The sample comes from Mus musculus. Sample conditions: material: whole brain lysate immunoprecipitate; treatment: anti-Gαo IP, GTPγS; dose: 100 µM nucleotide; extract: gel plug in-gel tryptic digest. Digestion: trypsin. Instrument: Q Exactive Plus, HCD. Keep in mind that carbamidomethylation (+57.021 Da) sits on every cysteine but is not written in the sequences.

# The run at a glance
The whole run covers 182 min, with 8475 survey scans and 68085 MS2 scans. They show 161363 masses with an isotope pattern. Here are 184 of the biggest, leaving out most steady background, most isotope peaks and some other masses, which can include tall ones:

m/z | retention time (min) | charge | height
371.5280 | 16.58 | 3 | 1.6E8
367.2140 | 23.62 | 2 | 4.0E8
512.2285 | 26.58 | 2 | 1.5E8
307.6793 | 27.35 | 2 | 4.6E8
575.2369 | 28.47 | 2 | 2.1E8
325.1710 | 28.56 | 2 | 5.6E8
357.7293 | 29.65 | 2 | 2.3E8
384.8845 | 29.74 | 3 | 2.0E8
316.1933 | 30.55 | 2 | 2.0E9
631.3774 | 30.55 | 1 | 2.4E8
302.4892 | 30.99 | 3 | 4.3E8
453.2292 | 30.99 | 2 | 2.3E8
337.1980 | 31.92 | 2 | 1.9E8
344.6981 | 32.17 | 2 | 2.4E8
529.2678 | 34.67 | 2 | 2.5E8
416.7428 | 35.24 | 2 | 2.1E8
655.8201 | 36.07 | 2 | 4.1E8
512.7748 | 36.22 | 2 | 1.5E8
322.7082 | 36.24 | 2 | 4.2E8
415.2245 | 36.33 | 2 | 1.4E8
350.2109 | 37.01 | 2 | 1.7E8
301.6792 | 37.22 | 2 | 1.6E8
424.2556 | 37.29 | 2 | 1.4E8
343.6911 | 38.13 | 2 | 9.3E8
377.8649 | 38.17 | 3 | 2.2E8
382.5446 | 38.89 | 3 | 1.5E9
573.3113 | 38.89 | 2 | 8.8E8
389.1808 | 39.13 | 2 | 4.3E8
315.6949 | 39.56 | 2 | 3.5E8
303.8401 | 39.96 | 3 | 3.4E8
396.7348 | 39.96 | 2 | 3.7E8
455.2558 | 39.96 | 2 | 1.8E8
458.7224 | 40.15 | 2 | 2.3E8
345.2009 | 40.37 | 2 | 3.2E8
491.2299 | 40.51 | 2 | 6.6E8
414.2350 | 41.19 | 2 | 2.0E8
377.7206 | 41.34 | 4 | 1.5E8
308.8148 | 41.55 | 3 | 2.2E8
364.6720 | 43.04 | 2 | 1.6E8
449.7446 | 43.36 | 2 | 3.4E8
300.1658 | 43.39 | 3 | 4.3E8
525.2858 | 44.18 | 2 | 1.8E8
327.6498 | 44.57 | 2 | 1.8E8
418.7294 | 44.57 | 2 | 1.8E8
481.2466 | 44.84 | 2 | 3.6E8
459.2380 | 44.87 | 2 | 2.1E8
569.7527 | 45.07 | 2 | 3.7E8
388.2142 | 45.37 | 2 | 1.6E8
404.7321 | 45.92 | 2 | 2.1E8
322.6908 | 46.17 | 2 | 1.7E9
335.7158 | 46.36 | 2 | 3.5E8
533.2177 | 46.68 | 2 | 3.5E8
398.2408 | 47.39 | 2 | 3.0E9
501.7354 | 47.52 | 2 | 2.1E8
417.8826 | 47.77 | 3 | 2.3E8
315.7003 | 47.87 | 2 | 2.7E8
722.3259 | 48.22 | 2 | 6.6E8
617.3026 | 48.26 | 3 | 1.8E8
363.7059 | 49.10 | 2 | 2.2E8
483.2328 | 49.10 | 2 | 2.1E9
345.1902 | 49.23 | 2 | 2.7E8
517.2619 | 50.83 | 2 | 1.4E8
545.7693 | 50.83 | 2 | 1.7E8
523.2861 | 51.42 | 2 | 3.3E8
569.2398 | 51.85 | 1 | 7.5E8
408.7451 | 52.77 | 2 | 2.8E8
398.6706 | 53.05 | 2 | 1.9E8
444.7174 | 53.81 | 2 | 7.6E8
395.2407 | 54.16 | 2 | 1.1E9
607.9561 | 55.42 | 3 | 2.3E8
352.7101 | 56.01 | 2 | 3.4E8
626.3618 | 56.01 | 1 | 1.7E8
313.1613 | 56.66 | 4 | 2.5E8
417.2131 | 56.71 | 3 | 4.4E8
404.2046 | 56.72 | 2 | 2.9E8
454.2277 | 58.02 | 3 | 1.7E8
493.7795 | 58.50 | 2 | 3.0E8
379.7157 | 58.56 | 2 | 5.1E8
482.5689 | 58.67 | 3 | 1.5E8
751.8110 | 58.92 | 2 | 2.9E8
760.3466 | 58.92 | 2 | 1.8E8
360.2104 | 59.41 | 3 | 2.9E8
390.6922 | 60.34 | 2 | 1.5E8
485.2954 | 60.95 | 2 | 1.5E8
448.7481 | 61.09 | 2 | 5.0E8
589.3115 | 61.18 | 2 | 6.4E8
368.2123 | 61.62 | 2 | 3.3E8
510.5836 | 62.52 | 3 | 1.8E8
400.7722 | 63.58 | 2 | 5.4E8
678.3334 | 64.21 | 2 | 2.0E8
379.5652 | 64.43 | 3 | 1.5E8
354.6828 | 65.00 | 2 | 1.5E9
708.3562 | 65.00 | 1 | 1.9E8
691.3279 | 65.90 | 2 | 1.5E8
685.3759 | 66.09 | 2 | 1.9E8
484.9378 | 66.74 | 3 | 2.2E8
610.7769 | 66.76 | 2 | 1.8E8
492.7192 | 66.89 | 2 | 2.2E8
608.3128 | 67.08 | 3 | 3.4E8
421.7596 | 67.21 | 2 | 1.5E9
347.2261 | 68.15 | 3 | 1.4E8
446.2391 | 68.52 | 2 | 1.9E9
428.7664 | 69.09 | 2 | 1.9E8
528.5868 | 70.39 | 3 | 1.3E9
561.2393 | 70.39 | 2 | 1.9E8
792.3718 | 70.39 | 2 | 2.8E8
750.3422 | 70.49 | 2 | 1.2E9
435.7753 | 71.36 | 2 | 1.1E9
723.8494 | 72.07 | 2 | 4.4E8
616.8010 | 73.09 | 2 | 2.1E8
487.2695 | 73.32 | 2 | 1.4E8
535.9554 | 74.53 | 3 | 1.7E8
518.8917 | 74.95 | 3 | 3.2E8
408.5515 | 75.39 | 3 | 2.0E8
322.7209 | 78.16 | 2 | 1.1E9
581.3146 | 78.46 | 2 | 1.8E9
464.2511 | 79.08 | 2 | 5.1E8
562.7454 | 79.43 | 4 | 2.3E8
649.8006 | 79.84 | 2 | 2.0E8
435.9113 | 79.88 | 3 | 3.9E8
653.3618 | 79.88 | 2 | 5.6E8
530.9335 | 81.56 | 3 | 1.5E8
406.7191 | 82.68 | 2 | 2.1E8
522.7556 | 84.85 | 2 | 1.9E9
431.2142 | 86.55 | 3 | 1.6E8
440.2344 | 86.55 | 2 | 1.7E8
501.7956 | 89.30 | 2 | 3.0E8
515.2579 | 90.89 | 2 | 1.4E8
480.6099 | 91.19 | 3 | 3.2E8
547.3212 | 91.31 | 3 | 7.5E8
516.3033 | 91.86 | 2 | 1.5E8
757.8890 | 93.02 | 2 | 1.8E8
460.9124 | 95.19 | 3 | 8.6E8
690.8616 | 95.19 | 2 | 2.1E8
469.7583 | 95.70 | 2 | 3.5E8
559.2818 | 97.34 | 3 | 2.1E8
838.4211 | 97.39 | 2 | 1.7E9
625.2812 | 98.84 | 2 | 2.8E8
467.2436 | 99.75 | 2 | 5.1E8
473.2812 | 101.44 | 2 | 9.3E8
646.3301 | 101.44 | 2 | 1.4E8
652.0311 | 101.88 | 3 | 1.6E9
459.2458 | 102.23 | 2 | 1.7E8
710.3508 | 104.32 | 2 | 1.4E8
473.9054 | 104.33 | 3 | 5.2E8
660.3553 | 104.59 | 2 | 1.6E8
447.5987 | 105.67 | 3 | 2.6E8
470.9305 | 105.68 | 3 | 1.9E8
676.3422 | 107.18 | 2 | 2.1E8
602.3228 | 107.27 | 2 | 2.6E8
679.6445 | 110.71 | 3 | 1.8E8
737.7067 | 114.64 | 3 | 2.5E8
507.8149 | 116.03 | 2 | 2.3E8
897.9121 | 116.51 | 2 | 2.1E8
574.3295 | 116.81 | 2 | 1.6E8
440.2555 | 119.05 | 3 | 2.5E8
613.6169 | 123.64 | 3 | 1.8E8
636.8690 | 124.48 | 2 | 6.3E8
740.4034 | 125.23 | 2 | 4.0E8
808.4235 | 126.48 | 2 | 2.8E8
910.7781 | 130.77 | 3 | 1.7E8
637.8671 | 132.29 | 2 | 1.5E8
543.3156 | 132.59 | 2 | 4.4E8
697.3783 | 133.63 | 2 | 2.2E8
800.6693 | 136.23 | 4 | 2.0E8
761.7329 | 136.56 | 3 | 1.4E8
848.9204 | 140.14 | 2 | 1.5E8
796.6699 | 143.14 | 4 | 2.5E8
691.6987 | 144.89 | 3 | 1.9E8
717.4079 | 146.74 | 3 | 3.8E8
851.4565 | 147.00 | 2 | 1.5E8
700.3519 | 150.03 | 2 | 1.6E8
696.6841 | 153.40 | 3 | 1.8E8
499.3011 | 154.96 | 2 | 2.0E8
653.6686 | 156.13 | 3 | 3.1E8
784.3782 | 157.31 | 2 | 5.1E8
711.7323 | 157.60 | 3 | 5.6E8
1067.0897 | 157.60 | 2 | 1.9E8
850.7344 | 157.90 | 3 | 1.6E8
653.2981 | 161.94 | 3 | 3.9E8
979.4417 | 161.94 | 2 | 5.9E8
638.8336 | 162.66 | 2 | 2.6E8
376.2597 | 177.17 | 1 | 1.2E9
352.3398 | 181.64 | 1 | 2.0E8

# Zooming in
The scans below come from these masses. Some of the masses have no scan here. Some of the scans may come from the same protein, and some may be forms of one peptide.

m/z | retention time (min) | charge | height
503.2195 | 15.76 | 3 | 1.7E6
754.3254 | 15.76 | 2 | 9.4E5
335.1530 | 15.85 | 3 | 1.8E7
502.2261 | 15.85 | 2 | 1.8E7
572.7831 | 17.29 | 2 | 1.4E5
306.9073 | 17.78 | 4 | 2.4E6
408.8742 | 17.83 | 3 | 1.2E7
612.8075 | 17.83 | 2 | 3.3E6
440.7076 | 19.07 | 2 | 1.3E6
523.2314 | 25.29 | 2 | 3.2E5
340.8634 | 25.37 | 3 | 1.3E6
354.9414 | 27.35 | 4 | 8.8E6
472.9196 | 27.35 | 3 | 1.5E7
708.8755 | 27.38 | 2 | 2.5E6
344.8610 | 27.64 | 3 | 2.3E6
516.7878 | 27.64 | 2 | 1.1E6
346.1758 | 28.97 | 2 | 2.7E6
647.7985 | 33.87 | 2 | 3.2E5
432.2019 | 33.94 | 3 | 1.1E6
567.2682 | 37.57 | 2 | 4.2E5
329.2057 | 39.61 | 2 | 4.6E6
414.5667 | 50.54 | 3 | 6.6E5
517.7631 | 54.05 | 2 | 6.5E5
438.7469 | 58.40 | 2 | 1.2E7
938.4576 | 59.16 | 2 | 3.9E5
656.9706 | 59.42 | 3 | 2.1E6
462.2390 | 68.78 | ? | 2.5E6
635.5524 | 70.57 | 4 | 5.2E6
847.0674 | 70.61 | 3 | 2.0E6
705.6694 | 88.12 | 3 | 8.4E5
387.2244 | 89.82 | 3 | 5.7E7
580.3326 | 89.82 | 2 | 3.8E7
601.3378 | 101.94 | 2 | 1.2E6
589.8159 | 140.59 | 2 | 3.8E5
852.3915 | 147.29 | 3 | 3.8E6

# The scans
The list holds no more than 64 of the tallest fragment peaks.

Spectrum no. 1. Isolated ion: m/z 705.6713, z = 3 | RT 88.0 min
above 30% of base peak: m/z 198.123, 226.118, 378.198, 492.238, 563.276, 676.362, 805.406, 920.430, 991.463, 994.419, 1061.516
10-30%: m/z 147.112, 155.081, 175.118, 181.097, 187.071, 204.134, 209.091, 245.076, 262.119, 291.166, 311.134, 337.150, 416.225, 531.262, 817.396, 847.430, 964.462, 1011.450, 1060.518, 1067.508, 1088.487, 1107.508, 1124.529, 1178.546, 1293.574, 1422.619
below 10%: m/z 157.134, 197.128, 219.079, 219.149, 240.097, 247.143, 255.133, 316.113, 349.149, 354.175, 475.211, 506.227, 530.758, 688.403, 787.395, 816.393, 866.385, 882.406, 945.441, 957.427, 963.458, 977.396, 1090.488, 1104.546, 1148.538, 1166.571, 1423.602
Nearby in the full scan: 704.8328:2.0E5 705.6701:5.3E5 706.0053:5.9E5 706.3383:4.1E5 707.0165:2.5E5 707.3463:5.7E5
Suggested sequence: [Delta:H(2)C(2)]-QAQQERDELADEIANSSGK, weak
Peak assignments: 147.11 y1, 155.08 b1, 187.07 int(AD), 198.12 a2, 204.13 y2, 209.09 b2-NH3, 226.12 b2, 245.08 int(DE), 291.17 y3, 316.11 int(ADE), 337.15 b3-NH3, 354.18 b3, 378.20 y4, 475.21 y5-NH3, 492.24 y5, 506.23 b8^2, 563.28 y6, 676.36 y7, 787.40 y8-H2O, 805.41 y8, 882.41 b7, 920.43 y9, 945.44 y17^2, 991.46 y10, 994.42 b8-NH3, 1011.45 b8, 1104.55 y11, 1107.51 b9-NH3, 1124.53 b9, 1178.55 b10-NH3, 1293.57 b11-NH3, 1422.62 b12-NH3

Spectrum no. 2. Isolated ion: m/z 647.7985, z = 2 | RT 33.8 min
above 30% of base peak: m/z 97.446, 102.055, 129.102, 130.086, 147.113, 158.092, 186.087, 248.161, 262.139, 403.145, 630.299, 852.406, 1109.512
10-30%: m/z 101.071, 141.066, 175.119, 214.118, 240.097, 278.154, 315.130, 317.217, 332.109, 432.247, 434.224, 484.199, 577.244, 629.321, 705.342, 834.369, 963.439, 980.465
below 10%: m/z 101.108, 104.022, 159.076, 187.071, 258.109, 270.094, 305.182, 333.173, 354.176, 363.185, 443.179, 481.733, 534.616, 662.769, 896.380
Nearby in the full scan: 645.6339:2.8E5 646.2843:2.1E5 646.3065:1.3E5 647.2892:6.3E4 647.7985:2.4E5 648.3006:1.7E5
Suggested sequence: NAEQFKDQ[Deamidated]ADK, strong
Peak assignments: 101.07 Imm-Q, 101.11 Imm-K, 102.06 Imm-E, 129.10 y1-H2O, 130.09 y1-NH3, 147.11 y1, 158.09 a2, 159.08 int(AD-CO), 186.09 b2, 187.07 int(AD), 240.10 int(EQ-H2O), 258.11 int(EQ), 262.14 y2, 315.13 b3, 333.17 y3, 481.73 y8-H2O^2, 577.24 y5, 705.34 y6, 852.41 y7, 963.44 y8-NH3, 980.47 y8, 1109.51 y9

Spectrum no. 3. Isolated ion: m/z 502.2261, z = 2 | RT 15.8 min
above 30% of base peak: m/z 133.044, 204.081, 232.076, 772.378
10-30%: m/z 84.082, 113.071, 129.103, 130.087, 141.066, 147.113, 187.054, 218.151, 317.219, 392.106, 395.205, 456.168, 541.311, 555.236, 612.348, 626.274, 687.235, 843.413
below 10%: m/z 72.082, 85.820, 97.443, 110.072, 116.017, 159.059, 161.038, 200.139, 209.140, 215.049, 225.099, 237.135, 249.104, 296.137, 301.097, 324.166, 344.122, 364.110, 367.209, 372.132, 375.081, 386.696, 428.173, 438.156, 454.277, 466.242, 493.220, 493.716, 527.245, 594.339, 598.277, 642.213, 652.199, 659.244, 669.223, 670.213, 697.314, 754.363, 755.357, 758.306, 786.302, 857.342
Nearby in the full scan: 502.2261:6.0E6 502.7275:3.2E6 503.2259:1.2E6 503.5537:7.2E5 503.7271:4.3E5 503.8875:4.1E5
Suggested sequence: CACASHVAK, very strong
Peak assignments: 72.08 Imm-V, 84.08 Imm-K-NH3, 110.07 Imm-H, 129.10 y1-H2O, 130.09 y1-NH3, 133.04 a1, 147.11 y1, 200.14 y2-H2O, 204.08 a2, 209.14 int(HV-CO), 218.15 y2, 225.10 int(SH), 232.08 b2, 237.14 int(HV), 296.14 int(ASH), 317.22 y3, 324.17 int(SHV), 344.12 b6^2, 364.11 a3, 386.70 y7^2, 392.11 b3, 395.21 int(ASHV), 454.28 y4, 456.17 int(CASH), 493.22 parent-H2O^2, 493.72 parent-NH3^2, 541.31 y5, 594.34 y6-H2O, 612.35 y6, 659.24 a6, 669.22 b6-H2O, 687.24 b6, 754.36 y7-H2O, 755.36 y7-NH3, 758.31 a7, 772.38 y7, 786.30 b7, 843.41 y8, 857.34 b8

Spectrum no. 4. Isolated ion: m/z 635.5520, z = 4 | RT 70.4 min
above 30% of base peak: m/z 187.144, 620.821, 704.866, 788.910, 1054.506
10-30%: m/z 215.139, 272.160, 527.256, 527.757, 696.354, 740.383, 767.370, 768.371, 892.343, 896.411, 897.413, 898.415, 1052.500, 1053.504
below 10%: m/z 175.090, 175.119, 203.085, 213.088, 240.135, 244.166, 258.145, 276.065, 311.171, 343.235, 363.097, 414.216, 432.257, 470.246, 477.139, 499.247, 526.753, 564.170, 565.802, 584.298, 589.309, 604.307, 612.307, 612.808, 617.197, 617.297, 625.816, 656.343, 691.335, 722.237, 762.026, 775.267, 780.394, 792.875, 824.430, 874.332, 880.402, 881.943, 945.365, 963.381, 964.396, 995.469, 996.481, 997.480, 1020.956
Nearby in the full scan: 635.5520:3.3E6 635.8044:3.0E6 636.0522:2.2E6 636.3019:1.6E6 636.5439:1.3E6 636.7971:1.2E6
Suggested sequence: VASASGGSCDAPAPAPFNHRPGRPY, strong
Peak assignments: 240.14 b3-H2O, 258.15 b3, 276.07 int(CD), 311.17 b4-H2O, 363.10 int(SCD), 414.22 y10^3, 470.25 y12^3, 589.31 y5, 612.31 y10-NH3^2, 612.81 y10-NH3^2+i, 620.82 y10^2, 656.34 y11^2, 696.35 y12-NH3^2, 704.87 y12^2, 740.38 y13^2, 780.39 y14-NH3^2, 788.91 y14^2, 824.43 y15^2, 874.33 b10-H2O, 881.94 y16^2, 892.34 b10, 945.37 b11-H2O, 963.38 b11

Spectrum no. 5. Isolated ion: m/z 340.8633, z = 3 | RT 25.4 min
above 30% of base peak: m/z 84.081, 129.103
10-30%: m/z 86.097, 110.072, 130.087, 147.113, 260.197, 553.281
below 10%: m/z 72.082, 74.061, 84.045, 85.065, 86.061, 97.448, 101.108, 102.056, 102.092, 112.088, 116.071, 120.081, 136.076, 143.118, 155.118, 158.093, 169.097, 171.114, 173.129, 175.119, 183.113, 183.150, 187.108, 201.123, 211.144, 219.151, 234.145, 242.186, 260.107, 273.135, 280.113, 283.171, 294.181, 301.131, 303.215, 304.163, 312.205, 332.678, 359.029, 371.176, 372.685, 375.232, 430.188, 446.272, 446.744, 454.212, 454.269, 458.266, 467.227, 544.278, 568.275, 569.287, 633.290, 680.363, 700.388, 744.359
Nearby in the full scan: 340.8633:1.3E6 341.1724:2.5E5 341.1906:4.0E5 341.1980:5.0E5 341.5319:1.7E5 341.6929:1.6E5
Suggested sequence: KKLEM[Oxidation]DLK, weak / KKM[Oxidation]EIDLK, weak
Peak assignments, assuming the first: 74.06 y1^2, 84.05 Imm-E-H2O, 84.08 Imm-K-NH3, 86.10 Imm-L/I, 101.11 a1, 102.06 Imm-E, 129.10 b2^2, 130.09 y1-NH3, 147.11 y1, 242.19 y2-H2O, 260.20 y2, 372.69 b6-NH3^2, 446.74 y7^2, 633.29 y5-H2O, 700.39 y6-CH4SO, 744.36 b6-NH3

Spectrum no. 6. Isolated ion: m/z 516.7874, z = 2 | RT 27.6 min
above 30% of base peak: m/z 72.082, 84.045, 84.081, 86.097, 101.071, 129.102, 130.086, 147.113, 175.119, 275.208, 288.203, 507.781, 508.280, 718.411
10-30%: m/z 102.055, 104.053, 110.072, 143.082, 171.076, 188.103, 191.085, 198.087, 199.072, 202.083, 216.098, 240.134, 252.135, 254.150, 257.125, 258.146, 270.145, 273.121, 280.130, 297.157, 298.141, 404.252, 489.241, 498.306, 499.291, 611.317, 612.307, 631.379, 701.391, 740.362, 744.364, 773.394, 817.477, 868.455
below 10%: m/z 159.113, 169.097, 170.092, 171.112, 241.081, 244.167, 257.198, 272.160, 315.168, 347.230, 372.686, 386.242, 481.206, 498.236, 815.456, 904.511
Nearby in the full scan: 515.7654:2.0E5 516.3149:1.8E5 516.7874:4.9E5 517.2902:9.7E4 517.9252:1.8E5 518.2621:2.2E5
Suggested sequence: QSVSNLEKK, very strong
Peak assignments: 72.08 Imm-V, 84.05 Imm-E-H2O, 84.08 Imm-K-NH3, 86.10 Imm-L/I, 101.07 a1, 102.06 Imm-E, 129.10 y1-H2O, 130.09 y1-NH3, 147.11 y1, 188.10 a2, 198.09 b2-H2O, 199.07 b2-NH3, 202.08 int(SN), 216.10 b2, 240.13 int(EK-H2O), 257.20 y2-H2O, 258.15 int(EK), 275.21 y2, 297.16 b3-H2O, 298.14 b3-NH3, 315.17 b3, 386.24 y3-H2O, 404.25 y3, 498.24 b5-H2O, 507.78 parent-H2O^2, 508.28 parent-NH3^2, 611.32 b6-H2O, 631.38 y5, 701.39 y6-NH3, 718.41 y6, 740.36 b7-H2O, 817.48 y7, 868.46 b8-H2O, 904.51 y8

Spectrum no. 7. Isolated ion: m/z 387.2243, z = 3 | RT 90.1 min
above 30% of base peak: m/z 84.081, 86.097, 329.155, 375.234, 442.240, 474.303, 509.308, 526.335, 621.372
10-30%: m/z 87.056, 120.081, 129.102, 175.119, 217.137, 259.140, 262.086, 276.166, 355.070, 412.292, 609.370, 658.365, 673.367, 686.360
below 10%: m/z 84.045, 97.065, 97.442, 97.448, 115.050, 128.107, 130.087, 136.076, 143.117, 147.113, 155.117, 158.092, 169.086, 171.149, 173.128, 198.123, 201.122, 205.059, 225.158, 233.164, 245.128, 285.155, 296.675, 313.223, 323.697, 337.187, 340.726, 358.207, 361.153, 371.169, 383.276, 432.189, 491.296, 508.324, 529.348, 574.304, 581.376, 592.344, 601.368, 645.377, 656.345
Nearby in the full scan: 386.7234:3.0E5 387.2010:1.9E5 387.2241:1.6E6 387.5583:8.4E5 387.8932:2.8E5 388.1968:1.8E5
Suggested sequence: RGDLPFVVTR, very strong
Peak assignments: 86.10 Imm-L/I, 120.08 Imm-F, 158.09 y1-NH3, 173.13 int(VT-CO), 175.12 y1, 201.12 int(VT), 245.13 int(PF), 259.14 y2-NH3, 276.17 y2, 329.16 b3, 358.21 y3-NH3, 375.23 y3, 442.24 b4, 474.30 y4, 621.37 y5, 658.37 a6, 686.36 b6

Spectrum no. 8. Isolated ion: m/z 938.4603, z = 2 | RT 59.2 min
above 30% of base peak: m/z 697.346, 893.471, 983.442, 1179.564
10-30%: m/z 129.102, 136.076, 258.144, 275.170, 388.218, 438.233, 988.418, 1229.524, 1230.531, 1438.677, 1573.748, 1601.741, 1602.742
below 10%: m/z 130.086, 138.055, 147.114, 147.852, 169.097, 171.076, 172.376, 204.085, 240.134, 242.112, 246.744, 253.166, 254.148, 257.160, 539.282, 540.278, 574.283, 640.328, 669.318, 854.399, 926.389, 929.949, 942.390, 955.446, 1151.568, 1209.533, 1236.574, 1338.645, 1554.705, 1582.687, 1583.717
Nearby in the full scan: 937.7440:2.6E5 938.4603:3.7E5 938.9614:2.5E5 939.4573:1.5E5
Suggested sequence: [Delta:H(2)C(2)]-LREDENAEPVGTTYQK, weak
Peak assignments: 129.10 y1-H2O, 130.09 y1-NH3, 136.08 Imm-Y, 147.11 y1, 254.15 int(PVG), 257.16 y2-H2O, 258.14 y2-NH3, 275.17 y2, 438.23 y3, 539.28 y4, 540.28 b4, 640.33 y5, 669.32 b5, 697.35 y6, 854.40 b7, 893.47 y8, 929.95 parent-NH3^2, 955.45 a8, 983.44 b8, 1151.57 a10, 1179.56 b10, 1236.57 b11, 1438.68 b13, 1573.75 a14, 1583.72 b14-H2O, 1601.74 b14, 1602.74 b14+i

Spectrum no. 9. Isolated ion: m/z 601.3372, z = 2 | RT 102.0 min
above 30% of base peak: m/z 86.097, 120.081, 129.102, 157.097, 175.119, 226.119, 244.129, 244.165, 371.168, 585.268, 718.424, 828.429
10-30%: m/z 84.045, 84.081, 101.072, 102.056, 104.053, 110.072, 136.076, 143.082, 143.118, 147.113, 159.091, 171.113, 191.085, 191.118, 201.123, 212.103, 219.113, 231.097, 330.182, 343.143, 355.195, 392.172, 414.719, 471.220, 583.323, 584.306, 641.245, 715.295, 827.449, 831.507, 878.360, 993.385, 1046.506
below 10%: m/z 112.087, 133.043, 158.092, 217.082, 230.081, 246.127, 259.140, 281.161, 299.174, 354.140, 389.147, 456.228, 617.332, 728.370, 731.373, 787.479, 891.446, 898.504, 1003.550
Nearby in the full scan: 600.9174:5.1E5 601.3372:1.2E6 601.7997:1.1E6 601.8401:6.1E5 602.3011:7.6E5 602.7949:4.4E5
Against scan 7, the neutral mass is about 42.01 Da heavier. The peaks in common include scan 7's y1. Shifted by that mass: that scan's b3 to 371.17, b6 to 728.37.
Suggested sequence: [Acetyl]-RGDLPFVVTR, strong
Peak assignments: 86.10 Imm-L/I, 112.09 Imm-R-NH3, 120.08 Imm-F, 158.09 y1-NH3, 175.12 y1, 259.14 y2-NH3, 354.14 b3-NH3, 371.17 b3, 718.42 y6, 728.37 b6, 827.45 b7, 831.51 y7, 1003.55 y9

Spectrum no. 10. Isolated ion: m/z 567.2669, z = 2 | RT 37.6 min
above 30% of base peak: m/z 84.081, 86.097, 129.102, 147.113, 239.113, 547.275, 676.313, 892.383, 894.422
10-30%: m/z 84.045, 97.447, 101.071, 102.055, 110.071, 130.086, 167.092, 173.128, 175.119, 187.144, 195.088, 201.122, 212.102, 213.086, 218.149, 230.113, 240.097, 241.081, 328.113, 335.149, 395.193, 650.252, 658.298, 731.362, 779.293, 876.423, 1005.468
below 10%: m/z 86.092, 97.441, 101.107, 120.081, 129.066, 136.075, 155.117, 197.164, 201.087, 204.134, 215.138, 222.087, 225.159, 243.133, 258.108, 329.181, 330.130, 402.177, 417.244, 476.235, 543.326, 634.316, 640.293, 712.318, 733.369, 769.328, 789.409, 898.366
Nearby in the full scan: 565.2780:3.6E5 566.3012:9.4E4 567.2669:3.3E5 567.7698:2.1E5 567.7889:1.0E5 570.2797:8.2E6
Suggested sequence: QQ[Deamidated]SLEAEEAK, very strong
Peak assignments: 84.05 Imm-E-H2O, 84.08 Imm-K-NH3, 86.10 Imm-L/I, 101.07 a1, 101.11 Imm-K, 102.06 Imm-E, 129.10 y1-H2O, 130.09 y1-NH3, 147.11 y1, 201.12 y2-NH3, 218.15 y2, 230.11 a2, 240.10 b2-H2O, 241.08 b2-NH3, 258.11 b2, 328.11 b3-NH3, 329.18 y3-H2O, 330.13 int(EAE), 476.24 y4, 547.28 y5, 640.29 b6-H2O, 658.30 b6, 676.31 y6, 769.33 b7-H2O, 789.41 y7, 876.42 y8, 898.37 b8-H2O, 1005.47 y9

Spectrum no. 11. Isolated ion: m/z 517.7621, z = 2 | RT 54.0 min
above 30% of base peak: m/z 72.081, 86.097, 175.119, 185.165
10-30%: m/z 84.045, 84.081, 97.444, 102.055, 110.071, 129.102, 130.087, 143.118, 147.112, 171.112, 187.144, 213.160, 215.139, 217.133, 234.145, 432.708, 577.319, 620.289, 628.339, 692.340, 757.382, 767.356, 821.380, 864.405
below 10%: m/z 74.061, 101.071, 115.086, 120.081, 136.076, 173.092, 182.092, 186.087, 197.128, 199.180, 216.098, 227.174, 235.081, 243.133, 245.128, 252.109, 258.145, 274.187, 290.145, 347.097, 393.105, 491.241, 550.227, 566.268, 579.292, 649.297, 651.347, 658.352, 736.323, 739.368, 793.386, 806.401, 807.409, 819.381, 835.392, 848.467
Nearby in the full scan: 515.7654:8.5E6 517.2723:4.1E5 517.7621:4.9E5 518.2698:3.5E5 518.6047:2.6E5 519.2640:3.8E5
Suggested sequence: AVPFEQESK, very strong
Peak assignments: 72.08 Imm-V, 84.05 Imm-E-H2O, 84.08 Imm-K-NH3, 101.07 Imm-Q, 102.06 Imm-E, 120.08 Imm-F, 129.10 y1-H2O, 130.09 y1-NH3, 143.12 a2, 147.11 y1, 171.11 b2, 234.15 y2, 432.71 y7^2, 491.24 y4, 620.29 y5, 767.36 y6, 864.41 y7

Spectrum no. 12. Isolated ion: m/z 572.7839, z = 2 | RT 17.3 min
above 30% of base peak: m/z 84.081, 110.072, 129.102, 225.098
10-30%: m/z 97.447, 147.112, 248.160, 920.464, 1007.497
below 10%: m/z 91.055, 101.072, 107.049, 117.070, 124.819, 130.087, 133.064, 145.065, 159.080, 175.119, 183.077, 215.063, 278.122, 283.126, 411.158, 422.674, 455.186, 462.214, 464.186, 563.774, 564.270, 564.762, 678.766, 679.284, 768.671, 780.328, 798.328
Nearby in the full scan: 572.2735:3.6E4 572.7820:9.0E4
Suggested sequence: HSGEATNTVTK, strong
Peak assignments: 84.08 Imm-K-NH3, 110.07 Imm-H, 129.10 y1-H2O, 130.09 y1-NH3, 147.11 y1, 225.10 b2, 248.16 y2, 411.16 b4, 464.19 b5-H2O, 563.77 parent-H2O^2, 564.27 parent-NH3^2, 679.28 b7-H2O, 780.33 b8-H2O, 798.33 b8, 920.46 y9, 1007.50 y10

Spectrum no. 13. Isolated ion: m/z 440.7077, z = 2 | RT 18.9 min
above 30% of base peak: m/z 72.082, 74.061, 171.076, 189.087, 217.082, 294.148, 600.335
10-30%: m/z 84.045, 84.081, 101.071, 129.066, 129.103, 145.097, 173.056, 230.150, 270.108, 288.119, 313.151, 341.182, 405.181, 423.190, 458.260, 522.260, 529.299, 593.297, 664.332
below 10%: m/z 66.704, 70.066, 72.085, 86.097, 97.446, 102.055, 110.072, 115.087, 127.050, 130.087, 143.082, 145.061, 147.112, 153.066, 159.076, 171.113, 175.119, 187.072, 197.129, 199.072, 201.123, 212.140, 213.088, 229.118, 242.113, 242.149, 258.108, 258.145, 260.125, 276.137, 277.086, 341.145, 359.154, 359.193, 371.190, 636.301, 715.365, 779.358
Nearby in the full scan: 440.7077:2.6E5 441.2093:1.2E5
Suggested sequence: TDAAVEM[Oxidation]K, very strong
Peak assignments: 72.08 Imm-V, 74.06 a1, 84.05 Imm-E-H2O, 84.08 Imm-K-NH3, 102.06 Imm-E, 115.09 int(AA-CO), 129.10 y1-H2O, 130.09 y1-NH3, 143.08 int(AA), 147.11 y1, 159.08 int(DA-CO), 171.11 int(AV), 187.07 int(DA), 189.09 a2, 199.07 b2-H2O, 201.12 int(VE-CO), 217.08 b2, 229.12 int(VE), 230.15 y2-CH4SO, 242.15 int(AAV), 258.11 int(DAA), 260.13 a3, 270.11 b3-H2O, 276.14 y2-H2O, 277.09 int(EM[Oxidation]), 288.12 b3, 294.15 y2, 341.15 b4-H2O, 359.15 b4, 359.19 y3-CH4SO, 371.19 int(AAVE), 405.18 y3-H2O, 423.19 y3, 458.26 y4-CH4SO, 522.26 y4, 529.30 y5-CH4SO, 593.30 y5, 600.34 y6-CH4SO, 664.33 y6, 715.37 y7-CH4SO, 779.36 y7

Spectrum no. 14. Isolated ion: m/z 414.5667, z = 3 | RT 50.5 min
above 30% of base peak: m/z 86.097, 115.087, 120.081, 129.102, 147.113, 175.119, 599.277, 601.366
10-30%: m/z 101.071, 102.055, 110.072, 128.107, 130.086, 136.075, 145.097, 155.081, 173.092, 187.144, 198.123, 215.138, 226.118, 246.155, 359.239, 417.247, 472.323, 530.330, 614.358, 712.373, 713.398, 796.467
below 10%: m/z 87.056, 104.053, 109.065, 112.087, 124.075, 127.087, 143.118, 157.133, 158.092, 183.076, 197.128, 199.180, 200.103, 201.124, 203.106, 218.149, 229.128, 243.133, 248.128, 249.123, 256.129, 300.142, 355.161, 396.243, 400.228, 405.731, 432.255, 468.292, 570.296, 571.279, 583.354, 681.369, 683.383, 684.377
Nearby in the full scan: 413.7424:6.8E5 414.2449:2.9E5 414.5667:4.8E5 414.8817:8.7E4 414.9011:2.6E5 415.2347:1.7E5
Suggested sequence: [Delta:H(2)C(2)]-ASREEILAQAK, weak
Peak assignments: 86.10 Imm-L/I, 101.07 Imm-Q, 102.06 Imm-E, 112.09 Imm-R-NH3, 129.10 y1-H2O, 130.09 y1-NH3, 147.11 y1, 201.12 y2-NH3, 218.15 y2, 300.14 b5^2, 417.25 y4, 530.33 y5, 571.28 a5, 599.28 b5

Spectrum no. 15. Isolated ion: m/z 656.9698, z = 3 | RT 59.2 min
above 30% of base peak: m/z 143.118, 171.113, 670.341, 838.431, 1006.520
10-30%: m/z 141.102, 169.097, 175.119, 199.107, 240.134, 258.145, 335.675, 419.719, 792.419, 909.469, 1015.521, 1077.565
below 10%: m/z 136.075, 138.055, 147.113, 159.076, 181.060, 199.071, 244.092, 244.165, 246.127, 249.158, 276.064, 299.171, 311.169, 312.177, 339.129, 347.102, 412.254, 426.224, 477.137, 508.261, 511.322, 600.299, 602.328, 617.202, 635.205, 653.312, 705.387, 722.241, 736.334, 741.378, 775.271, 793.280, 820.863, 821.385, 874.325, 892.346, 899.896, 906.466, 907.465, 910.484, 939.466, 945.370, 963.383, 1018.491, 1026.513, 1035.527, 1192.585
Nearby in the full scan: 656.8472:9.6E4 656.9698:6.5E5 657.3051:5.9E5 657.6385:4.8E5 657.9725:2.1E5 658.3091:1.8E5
Relative to scan 4, this peptide measures about 570.29 Da lighter. Recurring here: that scan's b3, b10 and b11. Shifted by that mass, divided by the ion's charge: scan 4's y10^2 to 335.68 (y5^2 here), y12^2 to 419.72 (y7^2 here).
Suggested sequence: VASASGGSCDAPAPAPFNHR, very strong
Peak assignments: 141.10 int(AP-CO), 143.12 a2, 159.08 int(AS), 169.10 int(AP), 171.11 b2, 175.12 y1, 240.13 b3-H2O, 258.15 b3, 276.06 int(CD), 311.17 b4-H2O, 312.18 y2, 335.68 y5^2, 347.10 int(CDA), 419.72 y7^2, 426.22 y3, 653.31 y5-NH3, 670.34 y5, 741.38 y6, 820.86 y16^2, 838.43 y7, 892.35 b10, 899.90 y18^2, 909.47 y8, 945.37 b11-H2O, 963.38 b11, 1006.52 y9, 1077.57 y10, 1192.59 y11

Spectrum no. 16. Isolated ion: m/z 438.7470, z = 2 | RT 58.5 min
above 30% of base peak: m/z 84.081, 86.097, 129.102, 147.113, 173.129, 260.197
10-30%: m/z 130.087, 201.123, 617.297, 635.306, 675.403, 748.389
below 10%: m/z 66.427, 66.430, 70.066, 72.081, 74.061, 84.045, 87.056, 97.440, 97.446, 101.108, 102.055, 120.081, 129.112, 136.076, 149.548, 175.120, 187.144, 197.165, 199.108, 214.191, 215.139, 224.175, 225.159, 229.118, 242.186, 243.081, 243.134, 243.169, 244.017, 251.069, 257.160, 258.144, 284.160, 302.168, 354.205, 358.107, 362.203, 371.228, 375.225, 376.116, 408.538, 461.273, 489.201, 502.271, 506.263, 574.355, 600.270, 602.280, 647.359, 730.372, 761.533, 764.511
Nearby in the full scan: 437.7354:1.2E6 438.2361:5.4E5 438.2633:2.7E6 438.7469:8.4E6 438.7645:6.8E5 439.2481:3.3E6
Suggested sequence: KLEMDLK, very strong
Peak assignments: 84.05 Imm-E-H2O, 84.08 Imm-K-NH3, 86.10 Imm-L/I, 101.11 a1, 102.06 Imm-E, 129.10 y1-H2O, 130.09 y1-NH3, 147.11 y1, 214.19 a2, 224.18 b2-H2O, 225.16 b2-NH3, 242.19 b2, 243.17 y2-NH3, 260.20 y2, 354.21 b3-NH3, 358.11 int(EMD-H2O), 371.23 b3, 375.23 y3, 376.12 int(EMD), 489.20 int(LEMD), 502.27 b4, 506.26 y4, 600.27 b5-NH3, 617.30 b5, 635.31 y5, 730.37 b6, 748.39 y6

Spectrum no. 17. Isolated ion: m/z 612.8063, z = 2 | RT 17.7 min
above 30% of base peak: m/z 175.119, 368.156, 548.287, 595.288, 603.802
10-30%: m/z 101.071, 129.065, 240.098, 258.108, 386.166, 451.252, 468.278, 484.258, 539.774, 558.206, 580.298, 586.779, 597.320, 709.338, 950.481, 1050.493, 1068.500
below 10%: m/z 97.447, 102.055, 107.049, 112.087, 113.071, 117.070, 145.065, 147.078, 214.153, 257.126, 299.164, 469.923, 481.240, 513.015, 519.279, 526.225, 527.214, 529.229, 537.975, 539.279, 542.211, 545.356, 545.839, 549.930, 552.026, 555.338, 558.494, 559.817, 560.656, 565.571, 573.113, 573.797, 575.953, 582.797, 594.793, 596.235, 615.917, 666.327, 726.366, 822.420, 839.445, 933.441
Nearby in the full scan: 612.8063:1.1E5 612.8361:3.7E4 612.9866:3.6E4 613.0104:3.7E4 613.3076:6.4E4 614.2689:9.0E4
Suggested sequence: EQQIEEHRR, very strong
Peak assignments: 101.07 Imm-Q, 102.06 a1, 112.09 Imm-R-NH3, 175.12 y1, 240.10 b2-H2O, 257.13 int(QQ), 258.11 b2, 299.16 y4^2, 368.16 b3-H2O, 386.17 b3, 451.25 y3-NH3, 468.28 y3, 481.24 b4-H2O, 484.26 y7^2, 539.28 y8-H2O^2, 539.77 y8-NH3^2, 548.29 y8^2, 580.30 y4-NH3, 597.32 y4, 603.80 parent-H2O^2, 709.34 y5-NH3, 726.37 y5, 822.42 y6-NH3, 839.45 y6, 950.48 y7-NH3, 1050.49 b8

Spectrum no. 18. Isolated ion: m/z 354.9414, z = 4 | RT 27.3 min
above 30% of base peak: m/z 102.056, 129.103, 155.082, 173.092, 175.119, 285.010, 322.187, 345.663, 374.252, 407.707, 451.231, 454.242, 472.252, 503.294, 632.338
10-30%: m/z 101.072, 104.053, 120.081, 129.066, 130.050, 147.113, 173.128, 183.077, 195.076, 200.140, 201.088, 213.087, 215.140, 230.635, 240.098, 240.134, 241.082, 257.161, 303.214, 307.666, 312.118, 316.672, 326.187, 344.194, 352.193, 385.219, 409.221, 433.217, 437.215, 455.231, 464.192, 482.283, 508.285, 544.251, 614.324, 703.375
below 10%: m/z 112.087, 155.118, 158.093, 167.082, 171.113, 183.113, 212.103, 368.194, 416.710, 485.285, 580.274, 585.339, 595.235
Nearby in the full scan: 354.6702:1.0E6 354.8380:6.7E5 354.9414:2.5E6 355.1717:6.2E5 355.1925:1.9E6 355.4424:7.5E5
Suggested sequence: KQQSLEAEEAKR, very strong
Peak assignments: 101.07 Imm-Q, 102.06 Imm-E, 112.09 Imm-R-NH3, 120.08 b2-H2O^2, 158.09 y1-NH3, 173.09 int(EA-CO), 175.12 y1, 183.08 int(EA-H2O), 200.14 int(AK), 201.09 int(EA), 240.13 b2-NH3, 257.16 b2, 303.21 y2, 307.67 y5-H2O^2, 316.67 y5^2, 352.19 y6^2, 368.19 b3-NH3, 374.25 y3, 385.22 b3, 407.71 y7-H2O^2, 416.71 y7^2, 454.24 b4-H2O, 472.25 b4, 485.29 y4-H2O, 503.29 y4, 585.34 b5, 614.32 y5-H2O, 632.34 y5, 703.38 y6

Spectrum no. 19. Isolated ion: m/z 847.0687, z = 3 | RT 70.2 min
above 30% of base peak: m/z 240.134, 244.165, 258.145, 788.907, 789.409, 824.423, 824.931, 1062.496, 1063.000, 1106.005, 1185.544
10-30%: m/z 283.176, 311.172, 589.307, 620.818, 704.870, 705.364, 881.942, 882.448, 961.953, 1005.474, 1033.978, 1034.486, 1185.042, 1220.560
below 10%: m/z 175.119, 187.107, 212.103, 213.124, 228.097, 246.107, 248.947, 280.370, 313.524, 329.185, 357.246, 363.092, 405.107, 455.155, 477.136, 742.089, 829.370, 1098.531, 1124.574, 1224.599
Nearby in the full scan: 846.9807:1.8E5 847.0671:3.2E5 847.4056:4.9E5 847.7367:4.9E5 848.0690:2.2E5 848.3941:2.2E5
The same neutral mass as scan 4, in a different charge state and at about the same time. Recurring here: that scan's b3, y5, y10^2, y12^2, y14^2, y15^2 and y16^2.
Suggested sequence: VASASGGSCDAPAPAPFNHRPGRPY, very strong
Peak assignments: 228.10 int(SAS-H2O), 240.13 b3-H2O, 246.11 int(SAS), 258.15 b3, 311.17 b4-H2O, 329.19 b4, 363.09 int(SCD), 589.31 y5, 620.82 y10^2, 704.87 y12^2, 788.91 y14^2, 789.41 y14^2+i, 824.42 y15^2, 824.93 y15^2+i, 881.94 y16^2, 882.45 y16^2+i, 961.95 y17^2, 1005.47 y18^2, 1033.98 y19^2, 1034.49 y19^2+i, 1062.50 y20^2, 1063.00 y20^2+i, 1106.01 y21^2, 1185.04 y23^2, 1220.56 y24^2

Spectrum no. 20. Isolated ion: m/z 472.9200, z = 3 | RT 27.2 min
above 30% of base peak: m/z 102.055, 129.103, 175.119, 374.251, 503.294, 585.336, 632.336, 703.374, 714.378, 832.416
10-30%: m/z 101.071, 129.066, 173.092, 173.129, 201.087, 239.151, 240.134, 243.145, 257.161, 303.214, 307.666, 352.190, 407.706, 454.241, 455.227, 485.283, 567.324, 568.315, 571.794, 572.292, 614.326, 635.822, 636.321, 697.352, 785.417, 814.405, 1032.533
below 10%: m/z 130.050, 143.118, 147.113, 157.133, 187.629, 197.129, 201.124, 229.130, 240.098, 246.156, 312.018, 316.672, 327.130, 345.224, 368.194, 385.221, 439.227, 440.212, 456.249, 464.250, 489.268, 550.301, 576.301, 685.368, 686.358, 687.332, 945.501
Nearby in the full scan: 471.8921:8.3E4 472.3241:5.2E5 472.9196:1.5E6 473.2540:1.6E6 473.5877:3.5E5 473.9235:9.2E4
Same neutral mass as scan 18, in a different charge state and at about the same time. Recurring here: that scan's y1, y2, y3, y4, y5, y5^2, y6 and y6^2.
Suggested sequence: KQQSLEAEEAKR, very strong
Peak assignments: 101.07 Imm-Q, 102.06 Imm-E, 173.09 int(EA-CO), 173.13 int(SL-CO), 175.12 y1, 187.63 y3^2, 201.09 int(EA), 201.12 int(SL), 239.15 b2-H2O, 240.13 b2-NH3, 243.15 y4-H2O^2, 257.16 b2, 303.21 y2, 307.67 y5-H2O^2, 316.67 y5^2, 352.19 y6^2, 368.19 b3-NH3, 374.25 y3, 385.22 b3, 407.71 y7-H2O^2, 454.24 b4-H2O, 455.23 b4-NH3, 464.25 y8-H2O^2, 485.28 y4-H2O, 503.29 y4, 567.32 b5-H2O, 568.32 b5-NH3, 571.79 y10-H2O^2, 572.29 y10-H2O^2+i, 585.34 b5, 614.33 y5-H2O, 632.34 y5, 635.82 y11-H2O^2, 636.32 y11-NH3^2, 685.37 y6-H2O, 697.35 b6-NH3, 703.37 y6, 714.38 b6, 785.42 b7, 814.41 y7-H2O, 832.42 y7, 945.50 y8, 1032.53 y9

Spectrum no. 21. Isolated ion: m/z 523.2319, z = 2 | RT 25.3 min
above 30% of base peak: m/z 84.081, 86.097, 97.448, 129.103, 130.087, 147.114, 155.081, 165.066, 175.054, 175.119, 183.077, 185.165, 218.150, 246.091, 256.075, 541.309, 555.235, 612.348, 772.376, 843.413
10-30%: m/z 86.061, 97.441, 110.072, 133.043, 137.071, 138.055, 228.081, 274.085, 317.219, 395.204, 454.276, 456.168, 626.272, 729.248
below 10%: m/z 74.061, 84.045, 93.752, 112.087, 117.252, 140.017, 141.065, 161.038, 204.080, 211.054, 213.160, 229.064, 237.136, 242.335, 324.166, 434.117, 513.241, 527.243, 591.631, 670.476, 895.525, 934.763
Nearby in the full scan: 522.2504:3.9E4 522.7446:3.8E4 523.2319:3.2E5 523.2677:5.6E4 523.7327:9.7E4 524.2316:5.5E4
Relative to scan 3, this peptide measures about 42.01 Da heavier. The peaks in common include that scan's y1, y2, y3, y4, y5, y6, y7 and y8. Moved by the same mass: scan 3's b2 to 274.09, b3 to 434.12, b6 to 729.25.
Suggested sequence: [Acetyl]-CACASHVAK, strong
Peak assignments: 84.08 Imm-K-NH3, 110.07 Imm-H, 129.10 y1-H2O, 130.09 y1-NH3, 133.04 Imm-C(cam), 147.11 y1, 175.05 a1, 218.15 y2, 237.14 int(HV), 246.09 a2, 256.08 b2-H2O, 274.09 b2, 317.22 y3, 324.17 int(SHV), 395.20 int(ASHV), 434.12 b3, 454.28 y4, 456.17 int(CASH), 541.31 y5, 612.35 y6, 729.25 b6, 772.38 y7, 843.41 y8

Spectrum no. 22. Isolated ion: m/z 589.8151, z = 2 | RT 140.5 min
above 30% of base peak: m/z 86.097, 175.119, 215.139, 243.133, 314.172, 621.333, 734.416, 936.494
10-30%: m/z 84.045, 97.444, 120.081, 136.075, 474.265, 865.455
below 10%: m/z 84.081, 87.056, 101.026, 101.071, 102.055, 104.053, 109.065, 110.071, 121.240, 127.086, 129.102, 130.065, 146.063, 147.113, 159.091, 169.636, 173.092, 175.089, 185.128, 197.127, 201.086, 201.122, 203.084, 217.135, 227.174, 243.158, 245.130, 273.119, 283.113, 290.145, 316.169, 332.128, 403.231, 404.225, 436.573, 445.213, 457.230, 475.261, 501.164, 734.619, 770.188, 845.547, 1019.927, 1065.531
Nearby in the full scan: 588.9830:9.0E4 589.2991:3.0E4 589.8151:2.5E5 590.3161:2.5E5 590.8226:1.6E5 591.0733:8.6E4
Suggested sequence: LEAMLFALDR, very strong
Peak assignments: 84.05 Imm-E-H2O, 86.10 Imm-L/I, 102.06 Imm-E, 104.05 Imm-M, 120.08 Imm-F, 173.09 int(EA-CO), 175.09 int(AM-CO), 175.12 y1, 185.13 int(AL), 201.09 int(EA), 203.08 int(AM), 215.14 a2, 217.14 int(ML-CO), 243.13 b2, 245.13 int(ML), 273.12 y2-NH3, 290.15 y2, 314.17 b3, 316.17 int(AML), 332.13 int(EAM), 403.23 y3, 445.21 b4, 474.27 y4, 621.33 y5, 734.42 y6, 865.46 y7, 936.49 y8, 1065.53 y9

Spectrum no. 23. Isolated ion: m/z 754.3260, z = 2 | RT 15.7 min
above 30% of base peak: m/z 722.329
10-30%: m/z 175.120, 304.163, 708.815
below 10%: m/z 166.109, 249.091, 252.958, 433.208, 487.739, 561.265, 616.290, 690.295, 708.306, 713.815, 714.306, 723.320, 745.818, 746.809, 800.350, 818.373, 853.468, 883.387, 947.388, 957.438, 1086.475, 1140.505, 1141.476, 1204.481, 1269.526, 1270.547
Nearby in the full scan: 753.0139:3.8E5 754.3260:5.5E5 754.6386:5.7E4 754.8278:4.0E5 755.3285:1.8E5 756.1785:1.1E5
Suggested sequence: M[Oxidation]EQERQEQEER, very strong
Peak assignments: 175.12 y1, 249.09 a2, 304.16 y2, 433.21 y3, 487.74 y7^2, 561.27 y4, 616.29 y9^2, 690.30 b5, 722.33 parent-CH4SO^2, 745.82 parent-NH3^2, 800.35 b6-H2O, 818.37 y6, 947.39 b7, 957.44 y7-NH3, 1086.48 y8-NH3, 1140.51 b9-CH4SO, 1204.48 b9

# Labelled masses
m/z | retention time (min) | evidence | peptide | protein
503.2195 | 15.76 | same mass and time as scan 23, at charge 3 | M[Oxidation]EQERQEQEER | Dbn1
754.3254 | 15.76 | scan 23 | M[Oxidation]EQERQEQEER | Dbn1
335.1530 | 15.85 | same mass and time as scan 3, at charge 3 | CACASHVAK | Dbn1
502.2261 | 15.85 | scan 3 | CACASHVAK | Dbn1
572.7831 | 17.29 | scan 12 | HSGEATNTVTK | Cnot1
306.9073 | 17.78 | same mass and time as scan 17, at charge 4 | EQQIEEHRR | Dbn1
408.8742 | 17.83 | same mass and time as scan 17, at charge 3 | EQQIEEHRR | Dbn1
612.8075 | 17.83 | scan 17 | EQQIEEHRR | Dbn1
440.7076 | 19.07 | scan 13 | TDAAVEM[Oxidation]K | Dbn1
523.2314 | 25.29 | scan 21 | [Acetyl]-CACASHVAK | Dbn1
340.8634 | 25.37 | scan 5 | KKLEM[Oxidation]DLK (uncertain) | Myh9, if the peptide is right
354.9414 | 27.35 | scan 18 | KQQSLEAEEAKR | Dbn1
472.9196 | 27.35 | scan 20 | KQQSLEAEEAKR | Dbn1
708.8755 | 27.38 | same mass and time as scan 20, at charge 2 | KQQSLEAEEAKR | Dbn1
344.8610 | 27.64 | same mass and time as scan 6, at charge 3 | QSVSNLEKK | Myh9
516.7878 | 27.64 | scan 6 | QSVSNLEKK | Myh9
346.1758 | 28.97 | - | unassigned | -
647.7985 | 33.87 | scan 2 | NAEQFKDQ[Deamidated]ADK | Myh9
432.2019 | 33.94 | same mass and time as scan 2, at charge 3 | NAEQFKDQ[Deamidated]ADK | Myh9
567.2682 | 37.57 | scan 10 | QQ[Deamidated]SLEAEEAK | Dbn1
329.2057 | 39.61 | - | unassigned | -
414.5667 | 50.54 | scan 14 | [Delta:H(2)C(2)]-ASREEILAQAK (uncertain) | Myh9, if the peptide is right
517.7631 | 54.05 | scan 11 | AVPFEQESK | Grm2
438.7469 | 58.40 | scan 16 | KLEMDLK | Myh9
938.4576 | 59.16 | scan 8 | [Delta:H(2)C(2)]-LREDENAEPVGTTYQK (uncertain) | Dbn1, if the peptide is right
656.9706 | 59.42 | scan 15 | VASASGGSCDAPAPAPFNHR | Dbn1
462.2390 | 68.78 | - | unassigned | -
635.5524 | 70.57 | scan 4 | VASASGGSCDAPAPAPFNHRPGRPY | Dbn1
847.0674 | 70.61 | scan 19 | VASASGGSCDAPAPAPFNHRPGRPY | Dbn1
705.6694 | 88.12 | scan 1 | [Delta:H(2)C(2)]-QAQQERDELADEIANSSGK (uncertain) | Myh9, if the peptide is right
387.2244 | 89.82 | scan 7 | RGDLPFVVTR | Myh9
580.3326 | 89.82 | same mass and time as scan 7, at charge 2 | RGDLPFVVTR | Myh9
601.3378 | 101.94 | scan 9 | [Acetyl]-RGDLPFVVTR | Myh9
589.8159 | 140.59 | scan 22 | LEAMLFALDR | Grm2 (or a close relative)
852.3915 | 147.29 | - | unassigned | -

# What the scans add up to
- Scans 2, 6, 7, 9 and 16: 4 peptides of Myosin-9 (Myh9, Q8VDD5). These scans cover residues 1434-1442, 1614-1620, 1857-1867 and 1923-1932 of its 1960 residues. Scans 1, 5 and 14 may belong here too.
- Scans 3, 4, 10, 13, 15, 17, 18, 19, 20, 21 and 23: 8 peptides of Drebrin (Dbn1, Q9QXS6). These scans cover residues 96-104, 166-173, 211-221, 229-249 and 300-324 of its 706 residues. Scan 8 may belong here too.
- Scans 11 and 22: 2 peptides of Metabotropic glutamate receptor 2 (Grm2, Q14BI2). These scans cover residues 62-71 and 369-377 of its 872 residues. 1 of the peptides could also come from a close relative.